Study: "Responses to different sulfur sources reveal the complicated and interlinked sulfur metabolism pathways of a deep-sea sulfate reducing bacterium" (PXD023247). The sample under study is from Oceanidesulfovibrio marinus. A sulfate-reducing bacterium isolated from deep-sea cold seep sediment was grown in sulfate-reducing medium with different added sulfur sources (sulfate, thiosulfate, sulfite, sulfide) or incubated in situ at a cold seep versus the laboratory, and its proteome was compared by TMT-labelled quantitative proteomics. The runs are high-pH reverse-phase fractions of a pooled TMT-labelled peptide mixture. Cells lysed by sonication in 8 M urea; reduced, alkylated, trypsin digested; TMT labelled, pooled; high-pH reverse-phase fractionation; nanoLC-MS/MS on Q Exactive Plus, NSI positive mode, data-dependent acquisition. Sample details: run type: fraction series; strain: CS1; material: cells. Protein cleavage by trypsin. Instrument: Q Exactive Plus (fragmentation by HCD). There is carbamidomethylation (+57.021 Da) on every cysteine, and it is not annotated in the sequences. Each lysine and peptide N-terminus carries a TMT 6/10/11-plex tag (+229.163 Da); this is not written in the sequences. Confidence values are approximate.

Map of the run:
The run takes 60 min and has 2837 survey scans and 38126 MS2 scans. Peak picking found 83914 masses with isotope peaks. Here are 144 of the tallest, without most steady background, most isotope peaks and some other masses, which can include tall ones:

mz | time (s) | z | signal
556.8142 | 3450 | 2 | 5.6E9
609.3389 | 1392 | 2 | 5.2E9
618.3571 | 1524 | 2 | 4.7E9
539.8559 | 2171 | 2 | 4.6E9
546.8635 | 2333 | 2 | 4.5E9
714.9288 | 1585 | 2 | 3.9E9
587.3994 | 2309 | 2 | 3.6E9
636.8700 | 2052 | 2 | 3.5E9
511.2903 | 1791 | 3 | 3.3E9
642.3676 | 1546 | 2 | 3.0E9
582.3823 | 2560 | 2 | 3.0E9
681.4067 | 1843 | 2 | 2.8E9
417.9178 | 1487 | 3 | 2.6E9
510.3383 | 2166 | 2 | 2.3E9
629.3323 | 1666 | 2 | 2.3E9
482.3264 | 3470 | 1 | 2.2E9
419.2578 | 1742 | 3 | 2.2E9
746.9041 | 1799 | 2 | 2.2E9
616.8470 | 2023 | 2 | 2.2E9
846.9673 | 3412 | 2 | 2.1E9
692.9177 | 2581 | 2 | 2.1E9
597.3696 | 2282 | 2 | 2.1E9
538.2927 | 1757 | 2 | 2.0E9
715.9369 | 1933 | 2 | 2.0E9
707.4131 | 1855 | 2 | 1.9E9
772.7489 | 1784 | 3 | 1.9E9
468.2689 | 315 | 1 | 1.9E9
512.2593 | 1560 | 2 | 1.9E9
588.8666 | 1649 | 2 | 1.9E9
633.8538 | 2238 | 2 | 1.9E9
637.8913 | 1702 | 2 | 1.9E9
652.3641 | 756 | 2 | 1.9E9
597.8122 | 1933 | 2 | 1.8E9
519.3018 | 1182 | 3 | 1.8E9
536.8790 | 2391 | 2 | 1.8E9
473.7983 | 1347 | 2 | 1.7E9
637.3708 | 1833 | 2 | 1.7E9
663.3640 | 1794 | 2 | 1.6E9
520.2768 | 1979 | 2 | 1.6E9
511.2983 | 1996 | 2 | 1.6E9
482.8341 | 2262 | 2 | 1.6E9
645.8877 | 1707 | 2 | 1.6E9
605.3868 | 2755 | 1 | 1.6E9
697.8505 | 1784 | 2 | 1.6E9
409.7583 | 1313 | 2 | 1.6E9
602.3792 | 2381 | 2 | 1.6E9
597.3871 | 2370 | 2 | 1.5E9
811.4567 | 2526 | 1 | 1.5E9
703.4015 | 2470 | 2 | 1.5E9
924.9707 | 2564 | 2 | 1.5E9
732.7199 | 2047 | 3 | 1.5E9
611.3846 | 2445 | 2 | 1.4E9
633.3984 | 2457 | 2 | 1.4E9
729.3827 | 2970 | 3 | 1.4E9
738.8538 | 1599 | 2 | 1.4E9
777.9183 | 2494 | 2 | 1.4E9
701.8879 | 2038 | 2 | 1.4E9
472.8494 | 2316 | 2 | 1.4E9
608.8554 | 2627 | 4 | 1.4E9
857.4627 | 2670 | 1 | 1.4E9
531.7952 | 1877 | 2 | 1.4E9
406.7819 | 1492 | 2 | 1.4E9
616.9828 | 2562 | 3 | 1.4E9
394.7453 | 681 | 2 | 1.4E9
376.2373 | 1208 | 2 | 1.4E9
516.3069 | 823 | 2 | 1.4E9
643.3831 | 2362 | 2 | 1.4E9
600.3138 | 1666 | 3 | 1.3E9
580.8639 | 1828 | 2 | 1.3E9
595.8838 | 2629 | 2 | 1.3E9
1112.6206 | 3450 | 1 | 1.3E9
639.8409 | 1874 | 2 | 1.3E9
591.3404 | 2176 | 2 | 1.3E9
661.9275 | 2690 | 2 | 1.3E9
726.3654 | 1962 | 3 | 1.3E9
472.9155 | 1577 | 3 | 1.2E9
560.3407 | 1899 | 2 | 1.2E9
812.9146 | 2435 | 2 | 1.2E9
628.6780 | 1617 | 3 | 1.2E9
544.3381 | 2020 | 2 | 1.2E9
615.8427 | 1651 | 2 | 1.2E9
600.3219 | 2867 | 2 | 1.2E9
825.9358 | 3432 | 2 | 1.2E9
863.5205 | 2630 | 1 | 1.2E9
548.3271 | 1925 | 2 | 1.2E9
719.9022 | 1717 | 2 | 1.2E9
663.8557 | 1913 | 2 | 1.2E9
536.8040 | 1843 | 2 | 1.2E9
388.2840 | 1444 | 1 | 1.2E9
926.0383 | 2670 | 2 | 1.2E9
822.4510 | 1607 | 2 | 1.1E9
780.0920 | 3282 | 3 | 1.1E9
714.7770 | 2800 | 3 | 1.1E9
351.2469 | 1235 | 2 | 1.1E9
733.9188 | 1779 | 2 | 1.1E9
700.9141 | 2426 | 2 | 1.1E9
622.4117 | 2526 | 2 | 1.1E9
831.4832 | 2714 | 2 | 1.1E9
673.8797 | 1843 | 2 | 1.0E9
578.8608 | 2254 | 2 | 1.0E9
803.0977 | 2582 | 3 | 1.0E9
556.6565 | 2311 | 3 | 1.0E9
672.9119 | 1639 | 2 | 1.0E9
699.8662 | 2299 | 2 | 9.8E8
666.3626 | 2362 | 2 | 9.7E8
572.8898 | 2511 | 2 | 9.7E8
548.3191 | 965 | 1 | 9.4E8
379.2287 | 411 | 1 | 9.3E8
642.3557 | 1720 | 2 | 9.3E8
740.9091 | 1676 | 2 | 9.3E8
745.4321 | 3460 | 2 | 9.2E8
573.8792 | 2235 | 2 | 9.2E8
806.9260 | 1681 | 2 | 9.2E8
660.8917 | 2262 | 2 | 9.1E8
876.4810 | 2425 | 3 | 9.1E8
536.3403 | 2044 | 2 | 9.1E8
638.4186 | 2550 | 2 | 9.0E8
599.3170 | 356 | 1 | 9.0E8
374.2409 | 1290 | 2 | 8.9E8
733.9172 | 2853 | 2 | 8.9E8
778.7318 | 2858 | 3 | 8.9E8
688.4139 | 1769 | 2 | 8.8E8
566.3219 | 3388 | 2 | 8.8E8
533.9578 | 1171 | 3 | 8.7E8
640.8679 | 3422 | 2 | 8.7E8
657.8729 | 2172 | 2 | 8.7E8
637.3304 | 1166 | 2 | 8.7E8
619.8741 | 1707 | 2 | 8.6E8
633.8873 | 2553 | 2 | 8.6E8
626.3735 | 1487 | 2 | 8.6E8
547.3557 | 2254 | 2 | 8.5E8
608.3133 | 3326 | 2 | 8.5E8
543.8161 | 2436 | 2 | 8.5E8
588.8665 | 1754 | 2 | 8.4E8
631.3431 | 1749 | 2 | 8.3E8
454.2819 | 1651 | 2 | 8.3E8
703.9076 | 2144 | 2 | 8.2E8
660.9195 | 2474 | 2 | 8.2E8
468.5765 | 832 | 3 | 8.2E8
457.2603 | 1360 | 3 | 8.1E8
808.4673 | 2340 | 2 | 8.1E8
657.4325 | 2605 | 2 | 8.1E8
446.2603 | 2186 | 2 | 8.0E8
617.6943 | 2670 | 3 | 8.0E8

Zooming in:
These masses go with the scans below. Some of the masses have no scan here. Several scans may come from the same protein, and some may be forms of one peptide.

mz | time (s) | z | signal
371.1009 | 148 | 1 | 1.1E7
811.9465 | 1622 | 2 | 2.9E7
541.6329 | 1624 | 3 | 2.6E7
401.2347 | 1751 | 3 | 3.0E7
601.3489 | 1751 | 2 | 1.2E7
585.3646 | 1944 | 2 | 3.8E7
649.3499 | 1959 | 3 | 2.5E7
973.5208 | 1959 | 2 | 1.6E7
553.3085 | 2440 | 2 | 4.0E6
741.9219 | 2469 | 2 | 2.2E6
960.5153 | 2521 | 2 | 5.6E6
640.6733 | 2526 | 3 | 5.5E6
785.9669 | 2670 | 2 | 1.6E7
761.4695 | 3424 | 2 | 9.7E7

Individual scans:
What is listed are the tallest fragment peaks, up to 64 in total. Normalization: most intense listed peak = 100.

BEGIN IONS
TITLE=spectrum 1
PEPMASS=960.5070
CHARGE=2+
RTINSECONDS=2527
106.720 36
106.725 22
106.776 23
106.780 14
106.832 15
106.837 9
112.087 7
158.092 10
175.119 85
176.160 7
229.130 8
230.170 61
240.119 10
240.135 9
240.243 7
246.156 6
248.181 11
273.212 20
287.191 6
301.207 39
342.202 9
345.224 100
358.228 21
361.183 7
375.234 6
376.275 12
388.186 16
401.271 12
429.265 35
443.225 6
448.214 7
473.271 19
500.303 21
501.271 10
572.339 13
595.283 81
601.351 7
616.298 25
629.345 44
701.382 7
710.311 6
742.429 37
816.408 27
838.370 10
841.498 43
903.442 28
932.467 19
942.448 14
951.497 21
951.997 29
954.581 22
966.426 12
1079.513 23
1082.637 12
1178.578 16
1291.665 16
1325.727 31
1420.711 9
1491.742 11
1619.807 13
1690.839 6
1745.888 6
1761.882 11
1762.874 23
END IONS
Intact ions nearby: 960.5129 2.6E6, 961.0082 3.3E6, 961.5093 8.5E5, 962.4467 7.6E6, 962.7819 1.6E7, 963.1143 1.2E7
Match: AGAAELVLQQDFSGER
Reliability: confident
Protein: UDP-N-acetylglucosamine--N-acetylmuramyl-(pentapeptide) pyrophosphoryl-undecaprenol N-acetylglucosamine transferase (murG, A0A6P1ZN05)
Matched peaks:
175.119	y1
361.183	y3
448.214	y4
595.283	y5
710.311	y6
838.370	y7
966.426	y8
1079.513	y9
1178.578	y10
1291.665	y11
1420.711	y12
1491.742	y13
1619.807	y15
301.207	b1
358.228	b2
429.265	b3
500.303	b4
629.345	b5
742.429	b6
841.498	b7
954.581	b8
1082.637	b9
1325.727	b11
1745.888	b15
158.092	y1-NH3
273.212	a1
401.271	a3
601.351	a5
951.497	prec-H2O++
951.997	prec-NH3++
342.202	internal ELV
112.087	immonium R-NH3
230.170	cleaved tag

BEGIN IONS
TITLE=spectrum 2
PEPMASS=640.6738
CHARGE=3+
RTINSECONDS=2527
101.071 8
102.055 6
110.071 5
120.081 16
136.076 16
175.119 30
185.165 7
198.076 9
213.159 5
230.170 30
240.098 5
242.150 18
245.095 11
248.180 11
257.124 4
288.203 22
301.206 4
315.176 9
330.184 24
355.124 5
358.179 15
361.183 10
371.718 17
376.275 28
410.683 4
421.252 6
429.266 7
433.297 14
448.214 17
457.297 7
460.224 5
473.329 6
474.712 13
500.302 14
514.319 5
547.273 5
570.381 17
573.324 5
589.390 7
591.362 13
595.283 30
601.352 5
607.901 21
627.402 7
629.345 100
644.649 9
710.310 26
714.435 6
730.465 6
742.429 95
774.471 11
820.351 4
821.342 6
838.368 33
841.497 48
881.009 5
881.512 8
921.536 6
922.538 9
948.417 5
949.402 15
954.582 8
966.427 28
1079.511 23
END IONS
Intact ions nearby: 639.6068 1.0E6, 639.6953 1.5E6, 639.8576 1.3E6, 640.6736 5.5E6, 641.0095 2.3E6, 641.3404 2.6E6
The same neutral mass as scan 1, at another charge and at about the same time. The peaks in common include scan 1's y1, y3, y4, y5, y6, y7, y8 and y9.
Match: AGAAELVLQQDFSGER
Reliability: confident
Protein: UDP-N-acetylglucosamine--N-acetylmuramyl-(pentapeptide) pyrophosphoryl-undecaprenol N-acetylglucosamine transferase (murG, A0A6P1ZN05)
Matched peaks:
175.119	y1
361.183	y3
448.214	y4
595.283	y5
710.310	y6
838.368	y7
966.427	y8
1079.511	y9
301.206	b1
429.266	b3
500.302	b4
629.345	b5
742.429	b6
841.497	b7
954.582	b8
820.351	y7-H2O
821.342	y7-NH3
410.683	y7-H2O++
948.417	y8-H2O
949.402	y8-NH3
474.712	y8-H2O++
601.352	a5
714.435	a6
185.165	internal LV-CO
213.159	internal LV
242.150	internal LQ
257.124	internal QQ
101.071	immonium Q
102.055	immonium E
120.081	immonium F
230.170	cleaved tag

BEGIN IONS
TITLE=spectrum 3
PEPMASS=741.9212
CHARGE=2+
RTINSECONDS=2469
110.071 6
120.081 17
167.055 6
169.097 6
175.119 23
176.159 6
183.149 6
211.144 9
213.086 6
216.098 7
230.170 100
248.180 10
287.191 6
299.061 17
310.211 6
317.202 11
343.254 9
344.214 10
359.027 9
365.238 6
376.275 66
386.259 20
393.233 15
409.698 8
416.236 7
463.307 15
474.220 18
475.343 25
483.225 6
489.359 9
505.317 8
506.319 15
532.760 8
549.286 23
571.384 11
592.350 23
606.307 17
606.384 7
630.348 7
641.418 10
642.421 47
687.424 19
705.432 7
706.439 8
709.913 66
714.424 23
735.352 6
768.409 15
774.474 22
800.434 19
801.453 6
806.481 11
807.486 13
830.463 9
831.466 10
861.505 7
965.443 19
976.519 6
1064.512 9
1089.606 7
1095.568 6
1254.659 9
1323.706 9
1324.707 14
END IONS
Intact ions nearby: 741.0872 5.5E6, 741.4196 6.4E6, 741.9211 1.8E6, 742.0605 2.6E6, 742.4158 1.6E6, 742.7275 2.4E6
Match: YLFDQQAIVR isolated at M+1
Reliability: leaning
Protein: Uncharacterized protein (E8L03_14675, A0ABX6NHJ4), if the peptide is right
Matched peaks:
175.119	y1
714.424	y6
976.519	y8
1089.606	y9
393.233	b1
506.319	b2
768.409	b4
1095.568	b7
365.238	a1
120.081	immonium F
230.170	cleaved tag

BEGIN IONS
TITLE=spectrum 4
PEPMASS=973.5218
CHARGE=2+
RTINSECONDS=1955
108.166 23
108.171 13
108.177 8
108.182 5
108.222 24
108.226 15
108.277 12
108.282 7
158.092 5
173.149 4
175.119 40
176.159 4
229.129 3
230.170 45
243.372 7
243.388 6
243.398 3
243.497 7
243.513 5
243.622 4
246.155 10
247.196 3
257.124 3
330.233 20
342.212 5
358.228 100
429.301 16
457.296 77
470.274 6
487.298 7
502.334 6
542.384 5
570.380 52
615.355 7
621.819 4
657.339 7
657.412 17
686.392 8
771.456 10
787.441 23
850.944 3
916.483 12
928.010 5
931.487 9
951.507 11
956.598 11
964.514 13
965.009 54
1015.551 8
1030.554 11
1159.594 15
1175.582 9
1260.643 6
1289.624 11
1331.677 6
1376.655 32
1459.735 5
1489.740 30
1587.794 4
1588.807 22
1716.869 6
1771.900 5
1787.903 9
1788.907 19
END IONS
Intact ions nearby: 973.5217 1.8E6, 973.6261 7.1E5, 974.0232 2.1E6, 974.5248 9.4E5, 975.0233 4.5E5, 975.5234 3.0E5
Match: QVLSNCVETAQQLAR
Reliability: confident
Protein: Glutamate decarboxylase (E8L03_10135, A0ABX6NG61)
Matched peaks:
175.119	y1
246.155	y2
487.298	y4
615.355	y5
686.392	y6
787.441	y7
916.483	y8
1015.551	y9
1175.582	y10
1289.624	y11
1376.655	y12
1489.740	y13
1588.807	y14
358.228	b1
457.296	b2
570.380	b3
657.412	b4
771.456	b5
931.487	b6
1030.554	b7
1159.594	b8
1260.643	b9
1331.677	b10
1459.735	b11
1587.794	b12
158.092	y1-NH3
229.129	y2-NH3
342.212	y3-NH3
470.274	y4-NH3
330.233	a1
429.301	a2
542.384	a3
964.514	prec-H2O++
965.009	prec-NH3++
257.124	internal QQ
230.170	cleaved tag

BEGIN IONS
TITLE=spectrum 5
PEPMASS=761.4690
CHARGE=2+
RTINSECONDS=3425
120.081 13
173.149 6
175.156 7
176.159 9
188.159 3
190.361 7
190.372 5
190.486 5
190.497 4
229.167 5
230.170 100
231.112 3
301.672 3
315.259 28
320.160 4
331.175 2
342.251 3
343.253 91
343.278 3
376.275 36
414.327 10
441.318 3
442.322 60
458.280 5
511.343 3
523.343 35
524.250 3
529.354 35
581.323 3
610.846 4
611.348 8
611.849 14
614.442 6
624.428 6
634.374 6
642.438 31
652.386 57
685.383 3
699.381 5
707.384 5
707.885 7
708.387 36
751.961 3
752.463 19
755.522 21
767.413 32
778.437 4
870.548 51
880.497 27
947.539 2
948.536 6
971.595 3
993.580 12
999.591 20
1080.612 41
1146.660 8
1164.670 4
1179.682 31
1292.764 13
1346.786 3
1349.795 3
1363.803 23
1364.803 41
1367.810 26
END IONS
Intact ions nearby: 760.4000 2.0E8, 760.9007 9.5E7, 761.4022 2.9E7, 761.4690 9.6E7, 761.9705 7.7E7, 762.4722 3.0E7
Match: LVSLLDEFK
Reliability: confident
Protein: Uncharacterized protein (DQK91_06345, A0A6P1ZM60)
Matched peaks:
376.275	y1
523.343	y2
652.386	y3
767.413	y4
880.497	y5
993.580	y6
1080.612	y7
1179.682	y8
343.253	b1
442.322	b2
529.354	b3
642.438	b4
755.522	b5
870.548	b6
999.591	b7
1146.660	b8
634.374	y3-H2O
511.343	b3-H2O
624.428	b4-H2O
315.259	a1
414.327	a2
614.442	a4
971.595	a7
752.463	prec-H2O++
120.081	immonium F
230.170	cleaved tag

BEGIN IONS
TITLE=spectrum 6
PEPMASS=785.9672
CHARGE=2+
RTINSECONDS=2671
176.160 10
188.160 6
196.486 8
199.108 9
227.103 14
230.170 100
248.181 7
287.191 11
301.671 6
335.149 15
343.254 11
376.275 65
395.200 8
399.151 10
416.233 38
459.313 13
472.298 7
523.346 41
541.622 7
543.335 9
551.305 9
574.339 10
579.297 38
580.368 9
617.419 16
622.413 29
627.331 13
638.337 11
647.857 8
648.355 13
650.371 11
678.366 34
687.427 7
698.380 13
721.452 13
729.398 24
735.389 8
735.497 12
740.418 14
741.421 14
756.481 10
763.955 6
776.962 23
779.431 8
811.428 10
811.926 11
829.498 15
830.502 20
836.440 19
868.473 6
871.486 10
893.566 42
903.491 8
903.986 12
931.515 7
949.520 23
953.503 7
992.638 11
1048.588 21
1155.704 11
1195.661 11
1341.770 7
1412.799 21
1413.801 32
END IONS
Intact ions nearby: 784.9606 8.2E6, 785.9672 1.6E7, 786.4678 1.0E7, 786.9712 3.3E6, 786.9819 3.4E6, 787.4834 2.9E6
Match: GEYVGTIVFK
Reliability: confident
Protein: Uncharacterized protein (DQK91_06345, A0A6P1ZM60)
Matched peaks:
376.275	y1
523.346	y2
622.413	y3
735.497	y4
893.566	y6
992.638	y7
1155.704	y8
287.191	b1
416.233	b2
579.297	b3
678.366	b4
735.389	b5
836.440	b6
949.520	b7
1048.588	b8
1195.661	b9
931.515	b7-H2O
551.305	a3
650.371	a4
776.962	prec-H2O++
230.170	cleaved tag

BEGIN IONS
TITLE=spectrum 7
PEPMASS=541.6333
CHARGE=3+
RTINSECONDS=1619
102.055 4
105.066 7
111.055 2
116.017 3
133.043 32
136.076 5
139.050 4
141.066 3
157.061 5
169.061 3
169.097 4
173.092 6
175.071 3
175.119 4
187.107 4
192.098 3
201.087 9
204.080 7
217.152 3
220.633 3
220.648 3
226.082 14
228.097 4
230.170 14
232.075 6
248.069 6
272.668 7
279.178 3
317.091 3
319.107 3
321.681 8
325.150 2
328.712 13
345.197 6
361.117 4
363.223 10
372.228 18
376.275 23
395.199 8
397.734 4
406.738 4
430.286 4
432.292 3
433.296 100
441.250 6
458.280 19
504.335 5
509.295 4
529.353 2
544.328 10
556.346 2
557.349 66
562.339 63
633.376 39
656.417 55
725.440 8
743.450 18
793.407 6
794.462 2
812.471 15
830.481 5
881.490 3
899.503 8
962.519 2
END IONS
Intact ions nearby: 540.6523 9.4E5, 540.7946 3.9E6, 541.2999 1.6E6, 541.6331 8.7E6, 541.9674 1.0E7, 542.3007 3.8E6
Match: DIVVSSCAEGK
Reliability: confident
Protein: Transcriptional regulator MraZ (mraZ, A0A6P1ZMY5)
Matched peaks:
376.275	y1
433.296	y2
217.152	y2++
562.339	y3
633.376	y4
793.407	y5
345.197	b1
458.280	b2
557.349	b3
656.417	b4
743.450	b5
830.481	b6
544.328	y3-H2O
272.668	y3-H2O++
725.440	b5-H2O
812.471	b6-H2O
430.286	a2
529.353	a3
157.061	internal SS-H2O
169.097	internal VS-H2O
173.092	internal AE-CO
175.071	internal SS
187.107	internal VS
201.087	internal AE
204.080	internal CA-CO
232.075	internal CA
248.069	internal SC
319.107	internal SCA
361.117	internal CAE
102.055	immonium E
133.043	immonium C(cam)
230.170	cleaved tag

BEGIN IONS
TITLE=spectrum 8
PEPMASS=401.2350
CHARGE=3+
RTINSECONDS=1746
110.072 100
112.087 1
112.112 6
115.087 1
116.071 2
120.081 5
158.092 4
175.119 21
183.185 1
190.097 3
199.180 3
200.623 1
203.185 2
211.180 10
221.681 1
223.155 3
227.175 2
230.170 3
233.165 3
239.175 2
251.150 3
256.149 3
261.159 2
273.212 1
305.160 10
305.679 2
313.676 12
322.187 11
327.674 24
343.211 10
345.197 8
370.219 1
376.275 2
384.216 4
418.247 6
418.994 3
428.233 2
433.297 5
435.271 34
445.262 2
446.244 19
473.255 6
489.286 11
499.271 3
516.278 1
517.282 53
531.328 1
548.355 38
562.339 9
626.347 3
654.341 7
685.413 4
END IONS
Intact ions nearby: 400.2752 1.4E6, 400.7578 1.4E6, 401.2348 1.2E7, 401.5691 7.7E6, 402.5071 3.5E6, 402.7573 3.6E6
Match: DTAHLLFR
Reliability: confident
Protein: Uncharacterized protein (E8L03_14675, A0ABX6NHJ4)
Matched peaks:
175.119	y1
322.187	y2
435.271	y3
548.355	y4
685.413	y5
343.211	y5++
345.197	b1
446.244	b2
517.282	b3
654.341	b4
327.674	b4++
384.216	b5++
158.092	y1-NH3
305.160	y2-NH3
531.328	y4-NH3
370.219	y6-NH3++
428.233	b2-H2O
499.271	b3-H2O
418.247	a2
489.286	a3
626.347	a4
199.180	internal LL-CO
223.155	internal HL-CO
227.175	internal LL
233.165	internal LF-CO
251.150	internal HL
261.159	internal LF
110.072	immonium H
112.087	immonium R-NH3
120.081	immonium F
230.170	cleaved tag

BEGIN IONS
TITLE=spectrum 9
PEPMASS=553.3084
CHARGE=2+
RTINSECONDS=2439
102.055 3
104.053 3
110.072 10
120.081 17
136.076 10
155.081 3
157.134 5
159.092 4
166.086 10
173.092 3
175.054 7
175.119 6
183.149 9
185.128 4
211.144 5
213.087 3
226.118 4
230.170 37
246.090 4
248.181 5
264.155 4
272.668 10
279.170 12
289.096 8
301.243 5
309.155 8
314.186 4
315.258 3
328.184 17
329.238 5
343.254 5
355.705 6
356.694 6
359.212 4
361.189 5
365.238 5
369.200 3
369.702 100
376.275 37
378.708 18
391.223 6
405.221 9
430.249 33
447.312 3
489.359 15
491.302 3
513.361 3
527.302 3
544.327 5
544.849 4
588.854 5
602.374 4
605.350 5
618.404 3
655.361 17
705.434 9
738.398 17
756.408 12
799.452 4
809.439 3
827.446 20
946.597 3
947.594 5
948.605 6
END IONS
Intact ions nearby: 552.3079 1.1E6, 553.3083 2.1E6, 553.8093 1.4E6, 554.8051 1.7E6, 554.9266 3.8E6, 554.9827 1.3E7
Match: EAPQTALF
Reliability: confident
Protein: NADH-quinone oxidoreductase subunit L (E8L03_00070, A0ABX6NB69)
Matched peaks:
166.086	y1
279.170	y2
359.212	b1
430.249	b2
527.302	b3
655.361	b4
756.408	b5
827.446	b6
738.398	b5-H2O
809.439	b6-H2O
799.452	a6
102.055	immonium E
120.081	immonium F
230.170	cleaved tag

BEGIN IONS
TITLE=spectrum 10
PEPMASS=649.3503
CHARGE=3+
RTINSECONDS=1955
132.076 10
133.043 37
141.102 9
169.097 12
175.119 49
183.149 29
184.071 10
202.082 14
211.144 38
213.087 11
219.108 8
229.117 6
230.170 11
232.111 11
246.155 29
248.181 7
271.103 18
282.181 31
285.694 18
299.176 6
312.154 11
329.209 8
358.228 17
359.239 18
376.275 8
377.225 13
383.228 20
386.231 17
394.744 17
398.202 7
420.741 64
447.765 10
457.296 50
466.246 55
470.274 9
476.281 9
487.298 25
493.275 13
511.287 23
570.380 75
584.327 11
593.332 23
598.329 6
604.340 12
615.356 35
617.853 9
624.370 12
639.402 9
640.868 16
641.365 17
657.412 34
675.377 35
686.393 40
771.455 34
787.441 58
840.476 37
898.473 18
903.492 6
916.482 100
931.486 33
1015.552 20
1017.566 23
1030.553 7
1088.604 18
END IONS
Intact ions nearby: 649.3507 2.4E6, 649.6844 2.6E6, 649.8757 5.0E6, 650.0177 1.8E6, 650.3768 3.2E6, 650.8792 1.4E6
The same neutral mass as scan 4, in a different charge state and at about the same time. The peaks in common include scan 4's y1, y2, y4, y5, y6, y7, y8 and y9.
Match: QVLSNCVETAQQLAR
Reliability: confident
Protein: Glutamate decarboxylase (E8L03_10135, A0ABX6NG61)
Matched peaks:
175.119	y1
246.155	y2
359.239	y3
487.298	y4
615.356	y5
686.393	y6
787.441	y7
916.482	y8
1015.552	y9
358.228	b1
457.296	b2
570.380	b3
657.412	b4
771.455	b5
931.486	b6
1030.553	b7
470.274	y4-NH3
598.329	y5-NH3
898.473	y8-H2O
639.402	b4-H2O
903.492	a6
184.071	internal SN-H2O
202.082	internal SN
229.117	internal VE
133.043	immonium C(cam)
230.170	cleaved tag

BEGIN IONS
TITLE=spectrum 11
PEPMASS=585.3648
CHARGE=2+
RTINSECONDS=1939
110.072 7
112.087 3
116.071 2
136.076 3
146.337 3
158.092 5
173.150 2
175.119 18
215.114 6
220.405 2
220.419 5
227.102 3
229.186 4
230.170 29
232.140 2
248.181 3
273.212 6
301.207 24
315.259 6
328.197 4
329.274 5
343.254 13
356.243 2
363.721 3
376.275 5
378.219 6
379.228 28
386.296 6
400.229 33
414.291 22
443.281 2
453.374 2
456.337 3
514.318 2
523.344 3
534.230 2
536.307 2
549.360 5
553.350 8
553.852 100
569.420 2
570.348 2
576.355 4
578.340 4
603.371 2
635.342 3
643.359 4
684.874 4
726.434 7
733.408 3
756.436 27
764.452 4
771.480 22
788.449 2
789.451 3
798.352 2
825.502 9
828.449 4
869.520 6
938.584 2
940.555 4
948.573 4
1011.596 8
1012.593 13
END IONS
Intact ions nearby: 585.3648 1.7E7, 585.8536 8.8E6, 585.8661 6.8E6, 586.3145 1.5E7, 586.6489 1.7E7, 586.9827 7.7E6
Match: ALPSAGVLGR
Reliability: confident
Protein: UDP-N-acetylglucosamine--N-acetylmuramyl-(pentapeptide) pyrophosphoryl-undecaprenol N-acetylglucosamine transferase (murG, A0A6P1ZN05)
Matched peaks:
175.119	y1
232.140	y2
756.436	y8
869.520	y9
301.207	b1
414.291	b2
726.434	b6
825.502	b7
938.584	b8
158.092	y1-NH3
215.114	y2-NH3
328.197	y3-NH3
273.212	a1
386.296	a2
576.355	prec-H2O++
112.087	immonium R-NH3
230.170	cleaved tag

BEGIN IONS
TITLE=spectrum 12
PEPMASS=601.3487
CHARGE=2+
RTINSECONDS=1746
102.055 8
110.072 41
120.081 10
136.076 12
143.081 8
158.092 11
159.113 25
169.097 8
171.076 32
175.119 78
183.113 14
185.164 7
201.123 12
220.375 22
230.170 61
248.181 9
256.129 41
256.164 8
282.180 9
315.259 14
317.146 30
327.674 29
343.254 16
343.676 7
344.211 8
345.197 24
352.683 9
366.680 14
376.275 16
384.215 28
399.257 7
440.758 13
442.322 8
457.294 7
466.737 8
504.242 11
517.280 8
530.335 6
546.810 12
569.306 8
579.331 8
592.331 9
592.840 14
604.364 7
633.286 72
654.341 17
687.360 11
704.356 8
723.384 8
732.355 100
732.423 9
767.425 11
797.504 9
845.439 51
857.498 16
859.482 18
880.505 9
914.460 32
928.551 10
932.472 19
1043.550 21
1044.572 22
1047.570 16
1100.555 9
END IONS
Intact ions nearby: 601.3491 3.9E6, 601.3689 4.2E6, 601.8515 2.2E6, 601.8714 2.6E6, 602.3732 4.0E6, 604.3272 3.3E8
The same neutral mass as scan 8, in a different charge state and at about the same time. Shared peaks include scan 8's b1, b3, b4, b4++, b5++ and y1.
Match: DTAHLLFR
Reliability: confident
Protein: Uncharacterized protein (E8L03_14675, A0ABX6NHJ4)
Matched peaks:
175.119	y1
857.498	y7
345.197	b1
517.280	b3
654.341	b4
327.674	b4++
767.425	b5
384.215	b5++
880.505	b6
440.758	b6++
158.092	y1-NH3
592.840	prec-NH3++
110.072	immonium H
120.081	immonium F
230.170	cleaved tag

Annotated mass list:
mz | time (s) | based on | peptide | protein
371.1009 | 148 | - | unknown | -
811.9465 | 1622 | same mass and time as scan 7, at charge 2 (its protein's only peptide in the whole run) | DIVVSSCAEGK | mraZ (rests on one peptide)
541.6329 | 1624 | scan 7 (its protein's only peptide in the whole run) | DIVVSSCAEGK | mraZ (rests on one peptide)
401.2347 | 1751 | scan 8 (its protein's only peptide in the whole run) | DTAHLLFR | Uncharacterized protein (A0ABX6NHJ4) (rests on one peptide)
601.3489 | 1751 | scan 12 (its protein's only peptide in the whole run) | DTAHLLFR | Uncharacterized protein (A0ABX6NHJ4) (rests on one peptide)
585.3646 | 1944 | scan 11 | ALPSAGVLGR | murG
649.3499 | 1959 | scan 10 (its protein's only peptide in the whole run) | QVLSNCVETAQQLAR | Glutamate decarboxylase (A0ABX6NG61) (rests on one peptide)
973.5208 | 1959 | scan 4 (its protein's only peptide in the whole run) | QVLSNCVETAQQLAR | Glutamate decarboxylase (A0ABX6NG61) (rests on one peptide)
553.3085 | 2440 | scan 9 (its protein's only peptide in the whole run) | EAPQTALF | NADH-quinone oxidoreductase subunit L (A0ABX6NB69) (rests on one peptide)
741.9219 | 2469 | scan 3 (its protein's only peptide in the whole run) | YLFDQQAIVR isolated at M+1 (uncertain) | Uncharacterized protein (A0ABX6NHJ4), if the peptide is right (rests on one peptide)
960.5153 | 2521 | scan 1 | AGAAELVLQQDFSGER | murG
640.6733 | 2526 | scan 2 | AGAAELVLQQDFSGER | murG
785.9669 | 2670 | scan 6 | GEYVGTIVFK | Uncharacterized protein (A0A6P1ZM60)
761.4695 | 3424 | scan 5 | LVSLLDEFK | Uncharacterized protein (A0A6P1ZM60)

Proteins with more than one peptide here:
- Scans 1, 2 and 11: 2 peptides of UDP-N-acetylglucosamine--N-acetylmuramyl-(pentapeptide) pyrophosphoryl-undecaprenol N-acetylglucosamine transferase (murG, A0A6P1ZN05). These scans cover residues 57-66 and 303-318 of its 361 residues.
- Scans 5 and 6: 2 peptides of Uncharacterized protein (DQK91_06345, A0A6P1ZM60). These scans cover residues 380-389 and 556-564 of its 581 residues.